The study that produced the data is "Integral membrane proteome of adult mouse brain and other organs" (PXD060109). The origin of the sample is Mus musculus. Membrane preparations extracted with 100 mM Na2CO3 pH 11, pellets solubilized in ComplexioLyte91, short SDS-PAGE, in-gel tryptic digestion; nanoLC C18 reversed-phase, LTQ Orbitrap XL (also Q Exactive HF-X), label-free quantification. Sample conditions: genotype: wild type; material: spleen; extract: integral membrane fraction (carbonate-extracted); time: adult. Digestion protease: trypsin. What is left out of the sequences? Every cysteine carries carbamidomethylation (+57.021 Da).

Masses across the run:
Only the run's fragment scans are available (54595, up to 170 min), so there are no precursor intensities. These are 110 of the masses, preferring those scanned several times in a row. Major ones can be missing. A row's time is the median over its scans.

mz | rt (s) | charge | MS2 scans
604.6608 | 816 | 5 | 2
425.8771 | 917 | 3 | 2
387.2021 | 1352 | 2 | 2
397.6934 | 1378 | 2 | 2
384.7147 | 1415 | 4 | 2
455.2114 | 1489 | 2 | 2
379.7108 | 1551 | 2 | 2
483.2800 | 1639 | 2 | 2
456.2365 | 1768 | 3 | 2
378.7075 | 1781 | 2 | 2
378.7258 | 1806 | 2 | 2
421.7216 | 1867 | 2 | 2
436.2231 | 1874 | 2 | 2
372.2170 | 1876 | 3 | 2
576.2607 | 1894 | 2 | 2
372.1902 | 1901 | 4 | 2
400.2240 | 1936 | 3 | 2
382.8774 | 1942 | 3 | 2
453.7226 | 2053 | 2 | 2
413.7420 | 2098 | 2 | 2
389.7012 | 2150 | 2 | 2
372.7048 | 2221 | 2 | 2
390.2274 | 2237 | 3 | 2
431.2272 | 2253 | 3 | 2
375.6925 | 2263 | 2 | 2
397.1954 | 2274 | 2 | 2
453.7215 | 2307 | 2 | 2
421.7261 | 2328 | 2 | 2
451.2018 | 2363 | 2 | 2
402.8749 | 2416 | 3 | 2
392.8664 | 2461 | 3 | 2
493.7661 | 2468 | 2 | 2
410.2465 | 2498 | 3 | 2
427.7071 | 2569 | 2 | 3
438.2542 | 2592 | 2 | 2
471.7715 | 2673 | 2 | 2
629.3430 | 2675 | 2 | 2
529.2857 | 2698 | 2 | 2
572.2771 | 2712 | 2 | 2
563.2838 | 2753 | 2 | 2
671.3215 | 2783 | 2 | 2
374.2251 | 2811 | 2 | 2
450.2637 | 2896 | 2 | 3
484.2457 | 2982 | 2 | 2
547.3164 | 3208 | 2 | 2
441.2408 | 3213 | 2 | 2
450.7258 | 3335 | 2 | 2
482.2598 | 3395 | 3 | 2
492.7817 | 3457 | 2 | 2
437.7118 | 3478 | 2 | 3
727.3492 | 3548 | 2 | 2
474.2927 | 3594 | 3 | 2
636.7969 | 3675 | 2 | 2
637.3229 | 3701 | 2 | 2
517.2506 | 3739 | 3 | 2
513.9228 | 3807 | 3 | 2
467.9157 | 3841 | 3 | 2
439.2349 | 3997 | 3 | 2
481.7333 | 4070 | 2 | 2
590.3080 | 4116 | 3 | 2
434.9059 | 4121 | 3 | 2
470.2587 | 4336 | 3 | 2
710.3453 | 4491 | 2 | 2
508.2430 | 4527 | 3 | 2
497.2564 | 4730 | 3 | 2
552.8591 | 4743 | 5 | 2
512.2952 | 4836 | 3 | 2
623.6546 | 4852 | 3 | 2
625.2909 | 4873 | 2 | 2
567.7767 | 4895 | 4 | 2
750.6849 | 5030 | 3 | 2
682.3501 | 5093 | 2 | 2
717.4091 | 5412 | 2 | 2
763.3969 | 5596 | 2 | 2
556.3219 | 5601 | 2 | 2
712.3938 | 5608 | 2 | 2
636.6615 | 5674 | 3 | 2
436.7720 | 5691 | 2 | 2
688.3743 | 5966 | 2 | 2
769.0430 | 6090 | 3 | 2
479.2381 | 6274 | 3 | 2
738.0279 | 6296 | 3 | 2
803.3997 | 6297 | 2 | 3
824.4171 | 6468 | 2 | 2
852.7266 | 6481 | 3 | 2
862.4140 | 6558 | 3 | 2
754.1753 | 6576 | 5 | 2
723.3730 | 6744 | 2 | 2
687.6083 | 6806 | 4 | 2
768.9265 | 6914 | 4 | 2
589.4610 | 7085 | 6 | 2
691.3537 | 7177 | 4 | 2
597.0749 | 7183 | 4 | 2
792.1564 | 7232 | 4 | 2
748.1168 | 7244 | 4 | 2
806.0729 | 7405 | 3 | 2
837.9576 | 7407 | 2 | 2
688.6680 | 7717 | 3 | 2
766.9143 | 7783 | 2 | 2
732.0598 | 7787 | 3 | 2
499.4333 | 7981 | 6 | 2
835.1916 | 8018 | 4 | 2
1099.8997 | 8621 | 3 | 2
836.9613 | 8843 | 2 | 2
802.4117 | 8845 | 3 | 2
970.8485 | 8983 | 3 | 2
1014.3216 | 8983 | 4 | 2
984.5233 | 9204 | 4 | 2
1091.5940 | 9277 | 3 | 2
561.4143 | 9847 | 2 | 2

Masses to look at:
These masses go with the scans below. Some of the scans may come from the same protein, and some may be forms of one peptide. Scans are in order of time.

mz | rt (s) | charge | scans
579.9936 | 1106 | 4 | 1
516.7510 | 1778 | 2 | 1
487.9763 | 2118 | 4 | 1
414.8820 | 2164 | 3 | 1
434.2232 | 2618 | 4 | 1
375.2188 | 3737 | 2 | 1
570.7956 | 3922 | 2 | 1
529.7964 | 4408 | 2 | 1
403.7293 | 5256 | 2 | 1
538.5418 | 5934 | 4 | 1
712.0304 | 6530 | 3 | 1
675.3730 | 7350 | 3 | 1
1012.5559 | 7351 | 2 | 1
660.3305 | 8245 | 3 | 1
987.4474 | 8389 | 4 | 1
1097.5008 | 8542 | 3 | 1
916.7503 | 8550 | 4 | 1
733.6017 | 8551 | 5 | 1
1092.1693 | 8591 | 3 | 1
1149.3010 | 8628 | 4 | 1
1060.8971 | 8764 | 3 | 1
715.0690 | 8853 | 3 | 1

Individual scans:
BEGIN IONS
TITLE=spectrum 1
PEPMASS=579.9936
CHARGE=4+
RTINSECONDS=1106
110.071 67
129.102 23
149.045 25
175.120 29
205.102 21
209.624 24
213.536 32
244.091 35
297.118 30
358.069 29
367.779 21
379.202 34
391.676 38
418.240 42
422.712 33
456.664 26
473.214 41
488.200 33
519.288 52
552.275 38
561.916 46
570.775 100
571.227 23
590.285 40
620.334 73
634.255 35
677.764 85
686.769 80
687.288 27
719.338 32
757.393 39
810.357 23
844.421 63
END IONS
Best candidate: SREDQGHSEDSGSPEEGDDRK - high
Fragment annotation: 677.764 -> b13-H2O++; 686.769 -> b13++; 110.071 -> immonium H; 418.240 -> y3; 473.214 -> y8++; 590.285 -> y5; 634.255 -> b12-H2O++; 719.338 -> y6; 209.624 -> y3++; 810.357 -> b7; 129.102 -> y1-H2O; 571.227 -> b10++

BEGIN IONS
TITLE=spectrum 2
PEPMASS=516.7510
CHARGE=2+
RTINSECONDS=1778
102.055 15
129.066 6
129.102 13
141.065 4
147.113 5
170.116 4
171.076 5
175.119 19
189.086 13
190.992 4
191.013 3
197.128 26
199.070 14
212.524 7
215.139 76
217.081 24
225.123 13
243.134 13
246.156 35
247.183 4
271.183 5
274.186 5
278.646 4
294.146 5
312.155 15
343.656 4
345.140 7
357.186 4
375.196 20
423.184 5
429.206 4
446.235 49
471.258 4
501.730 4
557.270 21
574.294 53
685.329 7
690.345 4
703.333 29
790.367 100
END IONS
Best candidate: ELSEQAEAR - very high
Fragment annotation: 790.367 -> y7; 215.139 -> a2; 574.294 -> y5; 446.235 -> y4; 246.156 -> y2; 703.333 -> y6; 217.081 -> SE internal; 557.270 -> y5-NH3; 375.196 -> y3; 175.119 -> y1; 102.055 -> a1; 312.155 -> b3-H2O; 199.070 -> SE-H2O internal; 189.086 -> SE-CO internal; 225.123 -> b2-H2O; 243.134 -> b2; 345.140 -> SEQ internal; 685.329 -> y6-H2O; 278.646 -> y5-H2O++; 343.656 -> y6-NH3++; 429.206 -> y4-NH3; 357.186 -> y3-H2O

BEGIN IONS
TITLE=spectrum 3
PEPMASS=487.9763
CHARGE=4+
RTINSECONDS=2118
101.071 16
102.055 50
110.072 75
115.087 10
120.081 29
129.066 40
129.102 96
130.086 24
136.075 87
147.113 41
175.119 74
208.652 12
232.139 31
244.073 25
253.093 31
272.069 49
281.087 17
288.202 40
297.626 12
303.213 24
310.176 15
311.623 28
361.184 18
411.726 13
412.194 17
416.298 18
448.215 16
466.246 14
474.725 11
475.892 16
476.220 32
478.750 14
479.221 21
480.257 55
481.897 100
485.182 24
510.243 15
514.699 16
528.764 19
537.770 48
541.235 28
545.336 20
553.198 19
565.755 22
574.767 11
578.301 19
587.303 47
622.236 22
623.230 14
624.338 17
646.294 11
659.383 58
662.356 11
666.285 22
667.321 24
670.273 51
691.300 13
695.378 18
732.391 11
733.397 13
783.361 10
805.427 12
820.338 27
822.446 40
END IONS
Best candidate: EGSREELEAKEENSEGR - very high
Fragment annotation: 175.119 -> y1; 670.273 -> b6-H2O; 102.055 -> a1; 232.139 -> y2; 541.235 -> b5-H2O; 820.338 -> y7; 565.755 -> y10-H2O++; 361.184 -> y3; 412.194 -> b4-H2O; 448.215 -> y4; 510.243 -> y9++; 691.300 -> y6; 474.725 -> y8++; 574.767 -> y10++; 783.361 -> b7-H2O
Probable co-eluting peptide: QCVDHYNEIKR [z=3] - 303.213 -> y2; 416.298 -> y3; 545.336 -> y4; 659.383 -> y5; 822.446 -> y6

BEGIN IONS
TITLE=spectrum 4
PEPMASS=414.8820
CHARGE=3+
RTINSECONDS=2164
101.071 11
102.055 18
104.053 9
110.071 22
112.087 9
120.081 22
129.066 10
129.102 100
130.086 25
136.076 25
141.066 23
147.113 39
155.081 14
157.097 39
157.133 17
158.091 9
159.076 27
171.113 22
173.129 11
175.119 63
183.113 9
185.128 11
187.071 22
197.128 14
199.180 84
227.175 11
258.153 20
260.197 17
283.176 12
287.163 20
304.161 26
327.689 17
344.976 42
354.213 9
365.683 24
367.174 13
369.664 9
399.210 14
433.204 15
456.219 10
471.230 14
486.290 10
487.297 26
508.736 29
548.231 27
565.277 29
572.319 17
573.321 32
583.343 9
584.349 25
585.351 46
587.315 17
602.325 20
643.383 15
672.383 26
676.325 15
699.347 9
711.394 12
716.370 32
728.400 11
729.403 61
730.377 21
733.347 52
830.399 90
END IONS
Best candidate: IIGEPGKDEER - very high
Fragment annotation: 830.399 -> y7; 199.180 -> a2; 175.119 -> y1; 733.347 -> y6; 565.277 -> y10++; 508.736 -> y9++; 548.231 -> y4; 304.161 -> y2; 102.055 -> immonium E; 433.204 -> y3; 676.325 -> y5; 367.174 -> y6++; 283.176 -> PGK internal; 227.175 -> b2; 158.091 -> y1-NH3; 112.087 -> immonium R-NH3

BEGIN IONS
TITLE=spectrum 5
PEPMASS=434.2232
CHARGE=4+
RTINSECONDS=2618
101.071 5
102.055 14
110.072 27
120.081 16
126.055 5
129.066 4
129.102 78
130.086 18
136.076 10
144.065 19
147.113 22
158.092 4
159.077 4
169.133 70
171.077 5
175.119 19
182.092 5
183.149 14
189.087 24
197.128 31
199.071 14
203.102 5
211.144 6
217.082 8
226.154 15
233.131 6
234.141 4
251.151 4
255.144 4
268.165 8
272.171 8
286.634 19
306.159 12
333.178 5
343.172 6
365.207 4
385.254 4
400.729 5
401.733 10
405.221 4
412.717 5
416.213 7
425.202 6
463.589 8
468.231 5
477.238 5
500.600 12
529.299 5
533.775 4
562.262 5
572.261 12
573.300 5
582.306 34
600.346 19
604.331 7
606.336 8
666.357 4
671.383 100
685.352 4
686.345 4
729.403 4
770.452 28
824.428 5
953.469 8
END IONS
Best candidate: no peptide assigned

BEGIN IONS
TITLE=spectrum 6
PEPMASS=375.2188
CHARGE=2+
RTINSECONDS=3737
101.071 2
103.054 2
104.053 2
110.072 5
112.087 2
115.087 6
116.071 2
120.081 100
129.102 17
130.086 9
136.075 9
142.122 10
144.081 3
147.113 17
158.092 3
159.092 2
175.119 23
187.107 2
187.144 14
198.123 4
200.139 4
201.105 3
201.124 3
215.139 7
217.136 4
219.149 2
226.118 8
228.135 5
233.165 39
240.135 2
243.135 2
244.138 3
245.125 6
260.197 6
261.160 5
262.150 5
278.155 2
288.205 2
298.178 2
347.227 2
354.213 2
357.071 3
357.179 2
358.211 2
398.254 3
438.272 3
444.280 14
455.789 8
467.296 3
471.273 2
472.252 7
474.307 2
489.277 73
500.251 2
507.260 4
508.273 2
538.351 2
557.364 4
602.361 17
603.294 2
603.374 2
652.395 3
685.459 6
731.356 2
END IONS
Best candidate: no peptide assigned

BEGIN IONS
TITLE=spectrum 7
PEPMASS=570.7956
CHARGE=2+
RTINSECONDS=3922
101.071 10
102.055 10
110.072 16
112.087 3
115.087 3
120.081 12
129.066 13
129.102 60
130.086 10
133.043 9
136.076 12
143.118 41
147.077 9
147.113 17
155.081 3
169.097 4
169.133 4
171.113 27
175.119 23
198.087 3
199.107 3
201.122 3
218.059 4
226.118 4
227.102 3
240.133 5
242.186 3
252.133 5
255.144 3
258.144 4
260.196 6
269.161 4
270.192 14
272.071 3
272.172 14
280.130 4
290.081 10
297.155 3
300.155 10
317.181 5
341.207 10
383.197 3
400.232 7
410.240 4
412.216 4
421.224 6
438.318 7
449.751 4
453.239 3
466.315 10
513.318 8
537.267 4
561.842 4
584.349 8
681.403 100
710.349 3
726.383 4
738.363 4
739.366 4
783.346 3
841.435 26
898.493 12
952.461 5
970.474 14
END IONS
Best candidate: GLECPALQPR - very high
Fragment annotation: 681.403 -> y6; 143.118 -> a2; 171.113 -> b2; 841.435 -> y7; 175.119 -> y1; 970.474 -> y8; 272.172 -> y2; 300.155 -> b3; 102.055 -> immonium E; 290.081 -> EC internal; 341.207 -> y6++; 101.071 -> immonium Q; 133.043 -> immonium C(cam); 584.349 -> y5; 513.318 -> y4; 400.232 -> y3; 421.224 -> y7++; 952.461 -> y8-H2O; 169.097 -> PA internal; 410.240 -> PALQ internal; 226.118 -> QP internal; 272.071 -> EC-H2O internal; 255.144 -> y2-NH3; 112.087 -> immonium R-NH3

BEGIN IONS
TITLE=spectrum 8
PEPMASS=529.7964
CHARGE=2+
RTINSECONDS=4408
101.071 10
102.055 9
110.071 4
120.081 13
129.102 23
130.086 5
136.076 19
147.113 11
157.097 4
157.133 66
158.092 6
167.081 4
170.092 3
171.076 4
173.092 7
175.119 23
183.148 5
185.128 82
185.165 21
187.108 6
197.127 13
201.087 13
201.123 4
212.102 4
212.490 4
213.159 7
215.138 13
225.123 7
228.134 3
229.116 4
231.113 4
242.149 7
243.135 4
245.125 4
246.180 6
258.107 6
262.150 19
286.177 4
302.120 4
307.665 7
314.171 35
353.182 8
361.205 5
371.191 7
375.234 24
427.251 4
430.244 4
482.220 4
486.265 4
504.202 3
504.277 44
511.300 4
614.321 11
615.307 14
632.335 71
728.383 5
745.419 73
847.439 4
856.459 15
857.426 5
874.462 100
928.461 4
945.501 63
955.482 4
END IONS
Best candidate: LAELQELSR - very high
Fragment annotation: 874.462 -> y7; 185.128 -> b2; 745.419 -> y6; 632.335 -> y5; 157.133 -> a2; 945.501 -> y8; 504.277 -> y4; 314.171 -> b3; 375.234 -> y3; 175.119 -> y1; 262.150 -> y2; 856.459 -> y7-H2O; 615.307 -> y5-NH3; 215.138 -> EL-CO internal; 201.087 -> AE internal; 614.321 -> y5-H2O; 101.071 -> immonium Q; 102.055 -> immonium E; 353.182 -> ELQ-H2O internal; 173.092 -> AE-CO internal; 307.665 -> y5-H2O++; 225.123 -> EL-H2O internal; 242.149 -> LQ internal; 371.191 -> ELQ internal; 258.107 -> QE internal; 158.092 -> y1-NH3; 243.135 -> EL internal; 201.123 -> LS internal; 427.251 -> b4; 286.177 -> a3; 486.265 -> y4-H2O; 245.125 -> y2-NH3

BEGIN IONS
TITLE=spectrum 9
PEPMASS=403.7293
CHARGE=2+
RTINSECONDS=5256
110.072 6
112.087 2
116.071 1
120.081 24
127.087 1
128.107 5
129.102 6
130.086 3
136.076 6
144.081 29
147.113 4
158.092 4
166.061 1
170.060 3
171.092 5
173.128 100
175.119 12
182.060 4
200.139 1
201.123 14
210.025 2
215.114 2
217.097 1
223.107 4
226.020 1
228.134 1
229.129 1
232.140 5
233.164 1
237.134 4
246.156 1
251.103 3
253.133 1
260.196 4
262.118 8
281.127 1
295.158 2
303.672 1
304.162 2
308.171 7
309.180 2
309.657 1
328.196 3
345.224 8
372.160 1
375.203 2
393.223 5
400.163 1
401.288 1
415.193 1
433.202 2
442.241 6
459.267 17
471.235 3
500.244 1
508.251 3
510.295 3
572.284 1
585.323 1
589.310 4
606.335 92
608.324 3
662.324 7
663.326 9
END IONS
Best candidate: SIFNLGR - very high
Fragment annotation: 173.128 -> a2; 606.335 -> y5; 120.081 -> immonium F; 459.267 -> y4; 201.123 -> b2; 175.119 -> y1; 262.118 -> FN internal; 345.224 -> y3; 442.241 -> y4-NH3; 232.140 -> y2; 158.092 -> y1-NH3; 589.310 -> y5-NH3; 328.196 -> y3-NH3; 295.158 -> y5-NH3++; 112.087 -> immonium R-NH3; 215.114 -> y2-NH3; 375.203 -> IFN internal; 228.134 -> NL internal; 200.139 -> NL-CO internal; 303.672 -> y5++

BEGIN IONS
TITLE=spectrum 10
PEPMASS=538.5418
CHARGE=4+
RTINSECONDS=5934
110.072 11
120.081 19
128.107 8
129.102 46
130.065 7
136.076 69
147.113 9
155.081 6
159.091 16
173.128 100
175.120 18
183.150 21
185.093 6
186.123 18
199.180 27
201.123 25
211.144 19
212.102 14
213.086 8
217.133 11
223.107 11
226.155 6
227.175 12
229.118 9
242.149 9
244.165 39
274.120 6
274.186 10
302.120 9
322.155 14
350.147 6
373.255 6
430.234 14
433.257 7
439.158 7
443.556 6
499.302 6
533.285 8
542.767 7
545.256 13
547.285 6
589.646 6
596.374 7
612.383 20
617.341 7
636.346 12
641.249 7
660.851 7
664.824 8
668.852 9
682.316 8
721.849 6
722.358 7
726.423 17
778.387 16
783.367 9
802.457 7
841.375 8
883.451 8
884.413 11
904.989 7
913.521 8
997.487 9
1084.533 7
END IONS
Best candidate: SIGKPLLGGPFSLTTHN(deam)GEPK - very high
Fragment annotation: 173.128 -> a2; 129.102 -> y1-H2O; 244.165 -> y2; 199.180 -> LL-CO internal; 201.123 -> b2; 183.150 -> PL-CO internal; 120.081 -> immonium F; 211.144 -> PL internal; 186.123 -> GK internal; 726.423 -> b15-H2O++; 778.387 -> y15++; 430.234 -> y4; 212.102 -> GGP internal; 545.256 -> y5; 227.175 -> LL internal; 110.072 -> immonium H; 884.413 -> y8; 147.113 -> y1; 242.149 -> b5++; 783.367 -> y7; 997.487 -> y9; 664.824 -> y12++; 883.451 -> y17++; 682.316 -> y6; 542.767 -> y10++; 1084.533 -> y10; 596.374 -> b6; 722.358 -> y14++ 13C; 439.158 -> HN(deam)GE internal; 721.849 -> y14++; 226.155 -> y2-H2O; 443.556 -> y12+++; 155.081 -> GP internal

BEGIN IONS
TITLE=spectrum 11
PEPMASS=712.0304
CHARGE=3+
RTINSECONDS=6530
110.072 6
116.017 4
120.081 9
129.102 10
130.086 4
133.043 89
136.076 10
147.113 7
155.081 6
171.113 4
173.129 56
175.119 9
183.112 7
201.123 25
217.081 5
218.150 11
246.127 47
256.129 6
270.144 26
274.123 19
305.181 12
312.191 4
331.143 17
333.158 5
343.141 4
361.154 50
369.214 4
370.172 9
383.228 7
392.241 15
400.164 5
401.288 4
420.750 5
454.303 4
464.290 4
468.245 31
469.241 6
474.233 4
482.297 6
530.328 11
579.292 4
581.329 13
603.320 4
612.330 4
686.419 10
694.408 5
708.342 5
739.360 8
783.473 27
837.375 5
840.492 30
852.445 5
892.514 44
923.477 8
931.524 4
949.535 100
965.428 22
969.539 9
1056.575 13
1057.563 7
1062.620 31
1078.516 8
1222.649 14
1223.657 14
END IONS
Best candidate: GVGDHLEEGALSEGPGVELLR - very high
Fragment annotation: 840.492 -> y8; 783.473 -> y7; 965.428 -> b10; 392.241 -> y7++; 1223.657 -> y12-NH3; 1056.575 -> y10; 530.328 -> y4; 686.419 -> y6; 129.102 -> a2; 175.119 -> y1; 969.539 -> y9; 1078.516 -> b11; 110.072 -> immonium H; 837.375 -> b8; 420.750 -> y8++; 708.342 -> b7; 579.292 -> b6; 401.288 -> y3; 612.330 -> y12-NH3++
Probable co-eluting peptide: SLCLGPTLIYSAK [z=2] - 147.113 -> y1; 201.123 -> b2; 218.150 -> y2; 305.181 -> y3; 361.154 -> b3; 468.245 -> y4; 581.329 -> y5; 892.514 -> y8; 949.535 -> y9; 1062.620 -> y10; 1222.649 -> y11

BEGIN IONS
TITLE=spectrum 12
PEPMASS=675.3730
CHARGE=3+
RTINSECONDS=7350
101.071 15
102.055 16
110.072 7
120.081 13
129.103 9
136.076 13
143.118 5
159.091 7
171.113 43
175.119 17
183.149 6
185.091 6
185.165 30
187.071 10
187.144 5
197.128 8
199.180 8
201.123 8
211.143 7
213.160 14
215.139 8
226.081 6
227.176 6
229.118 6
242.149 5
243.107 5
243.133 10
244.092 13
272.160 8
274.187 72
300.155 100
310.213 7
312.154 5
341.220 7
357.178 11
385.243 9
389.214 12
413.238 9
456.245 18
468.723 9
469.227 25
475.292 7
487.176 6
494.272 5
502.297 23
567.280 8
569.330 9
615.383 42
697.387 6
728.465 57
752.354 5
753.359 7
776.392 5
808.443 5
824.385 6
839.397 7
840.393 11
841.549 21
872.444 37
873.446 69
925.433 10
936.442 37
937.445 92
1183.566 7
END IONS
Best candidate: VIQDIQDENQLLLIDVR - very high
Fragment annotation: 274.187 -> y2; 728.465 -> y6; 615.383 -> y5; 185.165 -> a2; 502.297 -> y4; 841.549 -> y7; 456.245 -> b4; 175.119 -> y1; 102.055 -> immonium E; 101.071 -> immonium Q; 213.160 -> b2; 389.214 -> y3; 357.178 -> IQD internal; 569.330 -> b5; 341.220 -> b3; 1183.566 -> b10; 487.176 -> QDEN internal; 697.387 -> b6
Probable co-eluting peptide: LGELPSWIM(ox)MR [z=2] - 171.113 -> b2; 300.155 -> b3; 413.238 -> b4; 752.354 -> y5; 936.442 -> y7

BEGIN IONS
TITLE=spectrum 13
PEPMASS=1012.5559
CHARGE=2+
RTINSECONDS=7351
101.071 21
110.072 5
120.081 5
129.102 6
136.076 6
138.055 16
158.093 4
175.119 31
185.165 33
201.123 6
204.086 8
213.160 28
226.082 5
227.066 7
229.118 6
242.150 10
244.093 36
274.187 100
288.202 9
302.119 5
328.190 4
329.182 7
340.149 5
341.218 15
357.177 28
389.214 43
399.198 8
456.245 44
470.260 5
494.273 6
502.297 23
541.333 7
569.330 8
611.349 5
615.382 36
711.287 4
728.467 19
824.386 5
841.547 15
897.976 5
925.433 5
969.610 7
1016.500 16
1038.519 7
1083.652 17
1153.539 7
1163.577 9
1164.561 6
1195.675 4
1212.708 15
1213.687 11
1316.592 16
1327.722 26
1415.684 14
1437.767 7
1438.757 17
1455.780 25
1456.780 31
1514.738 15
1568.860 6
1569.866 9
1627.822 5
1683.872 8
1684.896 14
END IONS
Same neutral mass as scan 12, in a different charge state and at about the same time. The peaks in common include scan 12's b5, y1, y2, y3, y4, y5, y6 and y7.
Best candidate: VIQDIQDENQLLLIDVR - very high
Fragment annotation: 274.187 -> y2; 456.245 -> b4; 389.214 -> y3; 244.093 -> QD internal; 615.382 -> y5; 185.165 -> a2; 1456.780 -> y12 13C; 175.119 -> y1; 357.177 -> IQD internal; 213.160 -> b2; 1327.722 -> y11; 1455.780 -> y12; 502.297 -> y4; 101.071 -> immonium Q; 728.467 -> y6; 1083.652 -> y9; 1438.757 -> y12-NH3; 341.218 -> b3; 841.547 -> y7; 242.150 -> IQ internal; 1569.866 -> y13 13C; 569.330 -> b5; 1437.767 -> y12-H2O; 969.610 -> y8; 541.333 -> a5; 1568.860 -> y13; 229.118 -> DI internal; 201.123 -> DI-CO internal; 470.260 -> IQDI internal; 158.093 -> y1-NH3; 1195.675 -> y10-NH3

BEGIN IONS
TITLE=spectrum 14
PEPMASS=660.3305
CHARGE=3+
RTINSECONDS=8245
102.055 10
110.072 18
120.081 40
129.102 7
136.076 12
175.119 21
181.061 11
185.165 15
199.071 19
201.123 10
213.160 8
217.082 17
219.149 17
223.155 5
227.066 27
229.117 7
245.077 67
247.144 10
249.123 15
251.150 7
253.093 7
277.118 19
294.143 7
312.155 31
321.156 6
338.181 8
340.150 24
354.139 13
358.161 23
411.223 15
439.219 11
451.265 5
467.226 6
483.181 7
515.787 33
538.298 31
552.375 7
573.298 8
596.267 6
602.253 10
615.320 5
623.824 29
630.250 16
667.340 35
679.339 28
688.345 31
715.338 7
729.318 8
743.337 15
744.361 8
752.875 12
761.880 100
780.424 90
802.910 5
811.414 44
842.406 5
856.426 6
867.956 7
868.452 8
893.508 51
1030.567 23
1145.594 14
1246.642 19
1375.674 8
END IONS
Best candidate: EDIVFETDHILESLYR - very high
Fragment annotation: 761.880 -> y12++; 780.424 -> y6; 245.077 -> b2; 893.508 -> y7; 811.414 -> y13++; 120.081 -> immonium F; 667.340 -> y5; 515.787 -> y8++; 538.298 -> y4; 688.345 -> y11++; 623.824 -> y10++; 679.339 -> y11-H2O++; 227.066 -> b2-H2O; 340.150 -> b3-H2O; 1030.567 -> y8; 358.161 -> b3; 175.119 -> y1; 277.118 -> FE internal; 1246.642 -> y10; 110.072 -> immonium H; 217.082 -> a2; 219.149 -> VF-CO internal; 185.165 -> IV-CO internal; 249.123 -> FE-CO internal; 1145.594 -> y9; 354.139 -> TDH internal; 752.875 -> y12-H2O++; 136.076 -> immonium Y; 439.219 -> b4-H2O; 102.055 -> a1; 201.123 -> SL internal; 247.144 -> VF internal; 213.160 -> IV internal; 868.452 -> y14++ 13C; 338.181 -> y2; 573.298 -> y9++; 1375.674 -> y11; 483.181 -> ETDH internal; 251.150 -> HI internal; 253.093 -> DH internal; 867.956 -> y14++; 229.117 -> DI internal; 467.226 -> TDHI internal; 321.156 -> y2-NH3; 451.265 -> y3; 223.155 -> HI-CO internal

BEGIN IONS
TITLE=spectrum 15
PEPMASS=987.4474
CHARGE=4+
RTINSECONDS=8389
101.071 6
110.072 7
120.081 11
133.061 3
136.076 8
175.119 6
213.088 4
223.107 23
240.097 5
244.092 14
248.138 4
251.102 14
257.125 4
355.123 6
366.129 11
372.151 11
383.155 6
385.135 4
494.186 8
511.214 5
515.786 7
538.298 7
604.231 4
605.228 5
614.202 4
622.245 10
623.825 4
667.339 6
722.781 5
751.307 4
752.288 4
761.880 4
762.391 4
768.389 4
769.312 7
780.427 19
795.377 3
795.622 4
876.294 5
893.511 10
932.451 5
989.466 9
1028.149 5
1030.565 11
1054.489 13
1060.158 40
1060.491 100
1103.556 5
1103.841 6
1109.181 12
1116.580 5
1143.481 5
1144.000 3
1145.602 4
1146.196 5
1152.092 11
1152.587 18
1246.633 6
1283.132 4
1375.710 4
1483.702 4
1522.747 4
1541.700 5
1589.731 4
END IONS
Relative to scan 14, this peptide measures about 1967.79 Da heavier. Shared peaks include scan 14's y6, y7, y8, y8++, y9, y10, y10++ and y12++.
Best candidate: SYDQQFPDGDNDFDAPREDIVFETDHILESLYR - very high
Fragment annotation: 1060.491 -> y27+++ 13C; 1060.158 -> y27+++; 223.107 -> a2; 780.427 -> y6; 1152.587 -> y19++ 13C; 244.092 -> DQ internal; 251.102 -> b2; 1109.181 -> y28+++; 1152.092 -> y19++; 120.081 -> immonium F; 1030.565 -> y8; 366.129 -> b3; 372.151 -> DQQ internal; 893.511 -> y7; 622.245 -> b5; 989.466 -> y25+++; 494.186 -> b4; 136.076 -> immonium Y; 538.298 -> y4; 515.786 -> y8++; 769.312 -> b6; 110.072 -> immonium H; 667.339 -> y5; 175.119 -> y1; 101.071 -> immonium Q; 1246.633 -> y10; 605.228 -> b5-NH3; 1116.580 -> y18++; 385.135 -> PDGD internal; 623.825 -> y10++; 257.125 -> QQ internal; 604.231 -> b5-H2O; 1522.747 -> y12; 751.307 -> b6-H2O; 1483.702 -> y25++; 752.288 -> b6-NH3; 1589.731 -> y27++; 213.088 -> PD internal; 614.202 -> PDGDND internal; 1145.602 -> y9; 761.880 -> y12++; 768.389 -> y19+++; 1283.132 -> y21++

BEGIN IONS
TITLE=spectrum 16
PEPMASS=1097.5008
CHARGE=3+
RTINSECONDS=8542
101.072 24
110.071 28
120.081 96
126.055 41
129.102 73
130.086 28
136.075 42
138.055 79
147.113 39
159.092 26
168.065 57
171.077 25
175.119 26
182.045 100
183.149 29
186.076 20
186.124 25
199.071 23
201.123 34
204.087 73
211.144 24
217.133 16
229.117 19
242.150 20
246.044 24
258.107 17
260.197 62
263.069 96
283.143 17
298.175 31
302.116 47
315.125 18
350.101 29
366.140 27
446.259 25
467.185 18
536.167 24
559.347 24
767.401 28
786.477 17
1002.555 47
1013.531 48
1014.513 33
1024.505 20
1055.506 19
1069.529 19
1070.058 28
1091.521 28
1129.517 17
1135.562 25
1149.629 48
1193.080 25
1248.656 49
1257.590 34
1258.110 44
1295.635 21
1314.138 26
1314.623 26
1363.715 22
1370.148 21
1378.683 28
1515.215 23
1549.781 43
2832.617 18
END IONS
Best candidate: DM(ox)SGEQIEDMFEQGKWDVFSENLLADLK - very high
Fragment annotation: 263.069 -> b2; 120.081 -> immonium F; 129.102 -> y1-H2O; 260.197 -> y2; 1149.629 -> y10; 1002.555 -> y9; 1549.781 -> y13; 147.113 -> y1; 1257.590 -> y21++; 350.101 -> b3; 1070.058 -> y18++; 130.086 -> y1-NH3; 1314.138 -> y22++; 159.092 -> immonium W; 446.259 -> y4; 1135.562 -> y19++; 1193.080 -> y20++; 559.347 -> y5; 101.072 -> immonium Q; 536.167 -> b5; 199.071 -> b2-CH4SO; 1363.715 -> y12; 786.477 -> y7

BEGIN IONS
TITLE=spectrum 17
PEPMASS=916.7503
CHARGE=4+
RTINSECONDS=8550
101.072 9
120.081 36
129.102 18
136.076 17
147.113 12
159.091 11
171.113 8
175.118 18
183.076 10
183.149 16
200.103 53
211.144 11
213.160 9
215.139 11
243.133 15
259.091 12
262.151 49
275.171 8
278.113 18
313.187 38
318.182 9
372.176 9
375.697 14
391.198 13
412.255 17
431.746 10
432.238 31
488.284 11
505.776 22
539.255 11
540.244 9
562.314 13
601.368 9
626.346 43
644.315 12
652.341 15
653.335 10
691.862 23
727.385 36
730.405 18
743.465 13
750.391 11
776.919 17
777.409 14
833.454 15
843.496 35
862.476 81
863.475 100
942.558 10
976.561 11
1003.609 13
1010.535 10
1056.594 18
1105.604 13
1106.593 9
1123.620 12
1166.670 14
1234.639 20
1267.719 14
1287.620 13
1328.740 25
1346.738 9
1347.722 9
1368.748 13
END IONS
Best candidate: IRDVHELFLQMAVLVEKQEDTLNVIELNVQK - very high
Fragment annotation: 863.475 -> b7; 626.346 -> b10++; 727.385 -> b12++; 120.081 -> immonium F; 843.496 -> y7; 432.238 -> b7++; 691.862 -> b11++; 505.776 -> b8++; 1234.639 -> b10-NH3; 730.405 -> y6; 129.102 -> y1-H2O; 1056.594 -> y9; 776.919 -> b13++; 833.454 -> b14++; 243.133 -> EL internal; 375.697 -> b6++; 1368.748 -> y12-NH3; 1105.604 -> b9-H2O; 562.314 -> b9++; 1123.620 -> b9; 147.113 -> y1; 488.284 -> y4; 215.139 -> TL internal; 750.391 -> b6; 942.558 -> y8; 1010.535 -> b8; 213.160 -> VL internal; 101.072 -> immonium Q; 1106.593 -> b9-NH3; 601.368 -> y5; 171.113 -> AV internal; 275.171 -> y2

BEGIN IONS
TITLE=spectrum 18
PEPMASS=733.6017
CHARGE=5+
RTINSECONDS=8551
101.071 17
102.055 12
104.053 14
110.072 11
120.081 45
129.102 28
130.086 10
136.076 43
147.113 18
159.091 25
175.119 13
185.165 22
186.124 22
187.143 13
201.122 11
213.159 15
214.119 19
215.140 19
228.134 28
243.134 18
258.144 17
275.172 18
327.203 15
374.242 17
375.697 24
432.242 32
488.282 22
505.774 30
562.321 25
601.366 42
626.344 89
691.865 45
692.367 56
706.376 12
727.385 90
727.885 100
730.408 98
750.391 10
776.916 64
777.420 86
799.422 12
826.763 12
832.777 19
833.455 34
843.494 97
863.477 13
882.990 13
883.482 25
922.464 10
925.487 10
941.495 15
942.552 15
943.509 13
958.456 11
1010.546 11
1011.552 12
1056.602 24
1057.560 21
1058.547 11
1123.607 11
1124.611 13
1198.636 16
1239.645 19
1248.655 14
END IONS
The same neutral mass as scan 17, in a different charge state and at about the same time. The peaks in common include that scan's y1, y2, y4, y5, y6, y7, y8 and y9.
Best candidate: IRDVHELFLQMAVLVEKQEDTLNVIELNVQK - very high
Fragment annotation: 727.885 -> b12++ 13C; 730.408 -> y6; 843.494 -> y7; 727.385 -> b12++; 626.344 -> b10++; 777.420 -> b13++ 13C; 776.916 -> b13++; 692.367 -> b11++ 13C; 120.081 -> immonium F; 691.865 -> b11++; 601.366 -> y5; 833.455 -> b14++; 432.242 -> b7++; 505.774 -> b8++; 228.134 -> LN internal; 129.102 -> y1-H2O; 562.321 -> b9++; 375.697 -> b6++; 1056.602 -> y9; 185.165 -> VL-CO internal; 488.282 -> y4; 186.124 -> NV-CO internal; 214.119 -> NV internal; 215.140 -> TL internal; 1239.645 -> b21-NH3++; 275.172 -> y2; 243.134 -> EL internal; 147.113 -> y1; 374.242 -> y3; 101.071 -> immonium Q; 258.144 -> y2-NH3; 1198.636 -> y21-NH3++; 941.495 -> y16-H2O++; 213.159 -> VL internal; 327.203 -> LNV internal; 942.552 -> y8; 104.053 -> immonium M; 882.990 -> b15++; 1124.611 -> b9 13C; 863.477 -> b7; 187.143 -> TL-CO internal; 102.055 -> immonium E; 1011.552 -> b17++; 1010.546 -> b8; 1123.607 -> b9; 110.072 -> immonium H; 130.086 -> y1-NH3; 750.391 -> b6

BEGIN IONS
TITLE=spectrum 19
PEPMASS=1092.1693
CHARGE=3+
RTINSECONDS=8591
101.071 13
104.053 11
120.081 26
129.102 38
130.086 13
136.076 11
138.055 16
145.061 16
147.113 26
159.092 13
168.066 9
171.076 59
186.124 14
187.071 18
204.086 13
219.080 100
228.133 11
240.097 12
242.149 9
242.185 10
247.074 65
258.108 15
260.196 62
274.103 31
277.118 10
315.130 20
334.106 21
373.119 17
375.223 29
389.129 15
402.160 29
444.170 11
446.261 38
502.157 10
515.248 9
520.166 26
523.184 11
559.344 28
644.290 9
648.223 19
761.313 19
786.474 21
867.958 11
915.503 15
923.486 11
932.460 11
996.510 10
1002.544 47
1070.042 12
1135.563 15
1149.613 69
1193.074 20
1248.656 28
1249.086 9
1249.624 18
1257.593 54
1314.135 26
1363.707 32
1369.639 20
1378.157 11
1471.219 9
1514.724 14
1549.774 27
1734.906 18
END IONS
Relative to scan 16, the neutral mass is about 15.99 Da lighter. The peaks in common include that scan's y10, y12, y13, y18++, y19++, y20++, y21++ and y22++. Shifted by that mass: scan 16's b2 to 247.074, b3 to 334.106, b5 to 520.166.
Best candidate: DMSGEQIEDMFEQGKWDVFSENLLADLK - very high
Fragment annotation: 219.080 -> a2; 1149.613 -> y10; 247.074 -> b2; 260.196 -> y2; 1257.593 -> y21++; 1002.544 -> y9; 129.102 -> y1-H2O; 446.261 -> y4; 1363.707 -> y12; 274.103 -> SGE internal; 375.223 -> y3; 402.160 -> SGEQ internal; 559.344 -> y5; 1549.774 -> y13; 1314.135 -> y22++; 147.113 -> y1; 120.081 -> immonium F; 520.166 -> b5; 334.106 -> b3; 786.474 -> y7; 1369.639 -> y23-NH3++; 315.130 -> GEQ internal; 1193.074 -> y20++; 648.223 -> b6; 761.313 -> b7; 187.071 -> GE internal; 1734.906 -> y15; 373.119 -> b4-H2O; 145.061 -> SG internal; 1135.563 -> y19++; 258.108 -> EQ internal; 915.503 -> y8; 186.124 -> GK internal; 1514.724 -> y26++; 159.092 -> immonium W; 101.071 -> immonium Q; 130.086 -> y1-NH3; 1070.042 -> y18++; 240.097 -> EQ-H2O internal; 228.133 -> NL internal; 867.958 -> y15++; 104.053 -> immonium M; 1378.157 -> y23++; 523.184 -> EDMF internal; 502.157 -> b5-H2O; 277.118 -> FE internal; 242.185 -> y2-H2O; 996.510 -> y17++; 242.149 -> QI internal; 1249.086 -> y21-NH3++

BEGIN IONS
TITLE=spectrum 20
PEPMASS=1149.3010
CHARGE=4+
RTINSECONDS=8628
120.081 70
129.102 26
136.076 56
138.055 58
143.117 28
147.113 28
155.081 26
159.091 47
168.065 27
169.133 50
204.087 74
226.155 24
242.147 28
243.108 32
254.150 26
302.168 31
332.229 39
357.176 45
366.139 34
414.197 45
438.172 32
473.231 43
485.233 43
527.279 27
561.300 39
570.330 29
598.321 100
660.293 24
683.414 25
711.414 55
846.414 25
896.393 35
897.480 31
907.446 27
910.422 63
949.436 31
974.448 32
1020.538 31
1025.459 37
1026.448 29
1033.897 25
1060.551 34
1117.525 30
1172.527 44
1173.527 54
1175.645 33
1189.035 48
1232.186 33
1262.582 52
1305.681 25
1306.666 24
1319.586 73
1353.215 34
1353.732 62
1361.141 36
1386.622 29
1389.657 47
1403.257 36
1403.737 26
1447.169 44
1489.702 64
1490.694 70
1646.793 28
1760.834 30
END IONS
Best candidate: unidentified

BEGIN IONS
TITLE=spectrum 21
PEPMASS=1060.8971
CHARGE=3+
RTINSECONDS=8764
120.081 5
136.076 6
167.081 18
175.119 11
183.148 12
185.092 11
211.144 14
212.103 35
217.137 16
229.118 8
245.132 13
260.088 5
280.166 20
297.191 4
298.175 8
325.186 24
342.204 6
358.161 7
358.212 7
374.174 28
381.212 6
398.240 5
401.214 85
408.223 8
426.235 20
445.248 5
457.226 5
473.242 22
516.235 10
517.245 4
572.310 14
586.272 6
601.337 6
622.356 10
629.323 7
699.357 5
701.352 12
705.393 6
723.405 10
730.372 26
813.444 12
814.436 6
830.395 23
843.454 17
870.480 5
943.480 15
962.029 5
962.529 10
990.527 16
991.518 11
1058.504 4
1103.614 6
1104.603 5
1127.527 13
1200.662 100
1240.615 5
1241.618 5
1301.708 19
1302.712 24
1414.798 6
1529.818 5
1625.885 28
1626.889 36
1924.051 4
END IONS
Best candidate: MIEVVEEIDSIPSLPNLTPLFITIDPER - very high
Fragment annotation: 1200.662 -> y10; 401.214 -> y3; 1626.889 -> y14 13C; 212.103 -> PN internal; 374.174 -> b3; 1625.885 -> y14; 730.372 -> y6; 325.186 -> LPN internal; 1302.712 -> y11 13C; 830.395 -> b7; 473.242 -> b4; 426.235 -> PNLT internal; 280.166 -> SIP-H2O internal; 1301.708 -> y11; 167.081 -> PS-H2O internal; 843.454 -> y7; 990.527 -> y8; 217.137 -> a2; 943.480 -> b8; 572.310 -> b5; 211.144 -> IP internal; 245.132 -> b2; 1127.527 -> b10-H2O; 183.148 -> IP-CO internal; 813.444 -> y14++; 701.352 -> b6; 185.092 -> PS internal; 175.119 -> y1; 622.356 -> PSLPNL internal; 962.529 -> y17++ 13C; 516.235 -> y4; 229.118 -> EV internal; 298.175 -> SIP internal; 358.212 -> PLF internal; 629.323 -> y5; 358.161 -> VEE internal; 342.204 -> IEV internal; 1103.614 -> y9; 1414.798 -> y12; 1241.618 -> b11-H2O 13C; 1240.615 -> b11-H2O; 457.226 -> EVVE internal; 962.029 -> y17++; 120.081 -> immonium F; 445.248 -> a4; 1058.504 -> b9

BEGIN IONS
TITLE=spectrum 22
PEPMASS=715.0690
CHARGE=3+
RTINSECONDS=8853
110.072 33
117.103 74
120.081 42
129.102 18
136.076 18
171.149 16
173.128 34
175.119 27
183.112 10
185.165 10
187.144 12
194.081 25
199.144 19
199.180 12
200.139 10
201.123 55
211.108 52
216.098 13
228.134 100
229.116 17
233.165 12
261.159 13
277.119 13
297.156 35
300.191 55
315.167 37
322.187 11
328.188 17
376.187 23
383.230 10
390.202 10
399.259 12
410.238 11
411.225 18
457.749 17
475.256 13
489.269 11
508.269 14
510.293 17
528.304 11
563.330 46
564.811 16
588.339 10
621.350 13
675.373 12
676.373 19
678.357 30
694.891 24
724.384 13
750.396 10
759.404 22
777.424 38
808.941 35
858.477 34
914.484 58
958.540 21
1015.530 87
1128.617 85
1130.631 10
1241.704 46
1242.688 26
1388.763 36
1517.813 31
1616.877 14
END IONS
Best candidate: VQSIVVEFILTHVDQLFR - very high
Fragment annotation: 228.134 -> b2; 1015.530 -> y8; 1128.617 -> y9; 914.484 -> y7; 300.191 -> SIV internal; 201.123 -> SI internal; 211.108 -> b2-NH3; 563.330 -> y4; 1241.704 -> y10; 120.081 -> immonium F; 777.424 -> y6; 315.167 -> b3; 1388.763 -> y11; 297.156 -> b3-H2O; 808.941 -> y13++; 858.477 -> y14++; 173.128 -> SI-CO internal; 110.072 -> immonium H; 1517.813 -> y12; 678.357 -> y5; 175.119 -> y1; 694.891 -> y11++; 376.187 -> VEF internal; 759.404 -> y12++; 958.540 -> y16++; 199.144 -> VV internal; 411.225 -> b4-NH3; 510.293 -> b5-NH3; 328.188 -> VVE internal; 457.749 -> y7++; 171.149 -> VV-CO internal; 564.811 -> y9++; 1616.877 -> y13; 508.269 -> y8++; 475.256 -> VVEF internal; 621.350 -> y10++; 216.098 -> QS internal; 261.159 -> FI internal; 277.119 -> EF internal; 399.259 -> SIVV internal; 233.165 -> FI-CO internal; 675.373 -> b12-NH3++; 410.238 -> b4-H2O; 322.187 -> y2; 489.269 -> VEFI internal; 750.396 -> y12-H2O++; 390.202 -> EFI internal; 200.139 -> a2; 183.112 -> SI-H2O internal

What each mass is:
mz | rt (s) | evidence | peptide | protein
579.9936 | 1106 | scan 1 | SREDQGHSEDSGSPEEGDDRK | Arhgap30
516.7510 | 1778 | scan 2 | ELSEQAEAR | Stx11
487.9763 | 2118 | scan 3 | EGSREELEAKEENSEGR | Arhgap30
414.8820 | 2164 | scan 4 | IIGEPGKDEER | Arhgap30
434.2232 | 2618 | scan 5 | unknown | -
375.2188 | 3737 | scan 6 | unknown | -
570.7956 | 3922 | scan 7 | GLECPALQPR | Arhgap30
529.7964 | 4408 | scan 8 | LAELQELSR | Stx11
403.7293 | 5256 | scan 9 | SIFNLGR | Arhgap30 (or a close relative)
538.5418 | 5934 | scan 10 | SIGKPLLGGPFSLTTHN(deam)GEPK | Sco1
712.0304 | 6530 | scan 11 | GVGDHLEEGALSEGPGVELLR | Arhgap30
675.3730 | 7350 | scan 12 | VIQDIQDENQLLLIDVR | Stx11
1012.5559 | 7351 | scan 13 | VIQDIQDENQLLLIDVR | Stx11
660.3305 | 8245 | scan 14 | EDIVFETDHILESLYR | Stx11
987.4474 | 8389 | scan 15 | SYDQQFPDGDNDFDAPREDIVFETDHILESLYR | Stx11
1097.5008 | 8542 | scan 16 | DM(ox)SGEQIEDMFEQGKWDVFSENLLADLK | Stx11
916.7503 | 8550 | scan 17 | IRDVHELFLQMAVLVEKQEDTLNVIELNVQK | Stx11
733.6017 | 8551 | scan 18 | IRDVHELFLQMAVLVEKQEDTLNVIELNVQK | Stx11
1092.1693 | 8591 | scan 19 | DMSGEQIEDMFEQGKWDVFSENLLADLK | Stx11
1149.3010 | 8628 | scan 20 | unknown | -
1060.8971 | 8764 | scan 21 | MIEVVEEIDSIPSLPNLTPLFITIDPER | Sco1
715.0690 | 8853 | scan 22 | VQSIVVEFILTHVDQLFR | Arhgap30

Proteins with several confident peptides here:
- Scans 1, 3, 4, 7, 9, 11 and 22: 7 peptides of Rho GTPase-activating protein 30 (Arhgap30, Q640N3). These scans cover residues 199-216, 292-298, 444-453, 709-725, 739-749, 812-832 and 852-872 of its 1101 residues. 1 of the peptides could also come from a close relative.
- Scans 2, 8, 12, 13, 14, 15, 16, 17, 18 and 19: 7 peptides of Syntaxin-11 (Stx11, Q3U5V8). These scans cover residues 5-63, 109-117, 171-198 and 221-251 of its 287 residues.
- Scans 10 and 21: 2 peptides of Protein SCO1 homolog, mitochondrial (Sco1, Q5SUC9). These scans cover residues 113-133 and 163-190 of its 284 residues.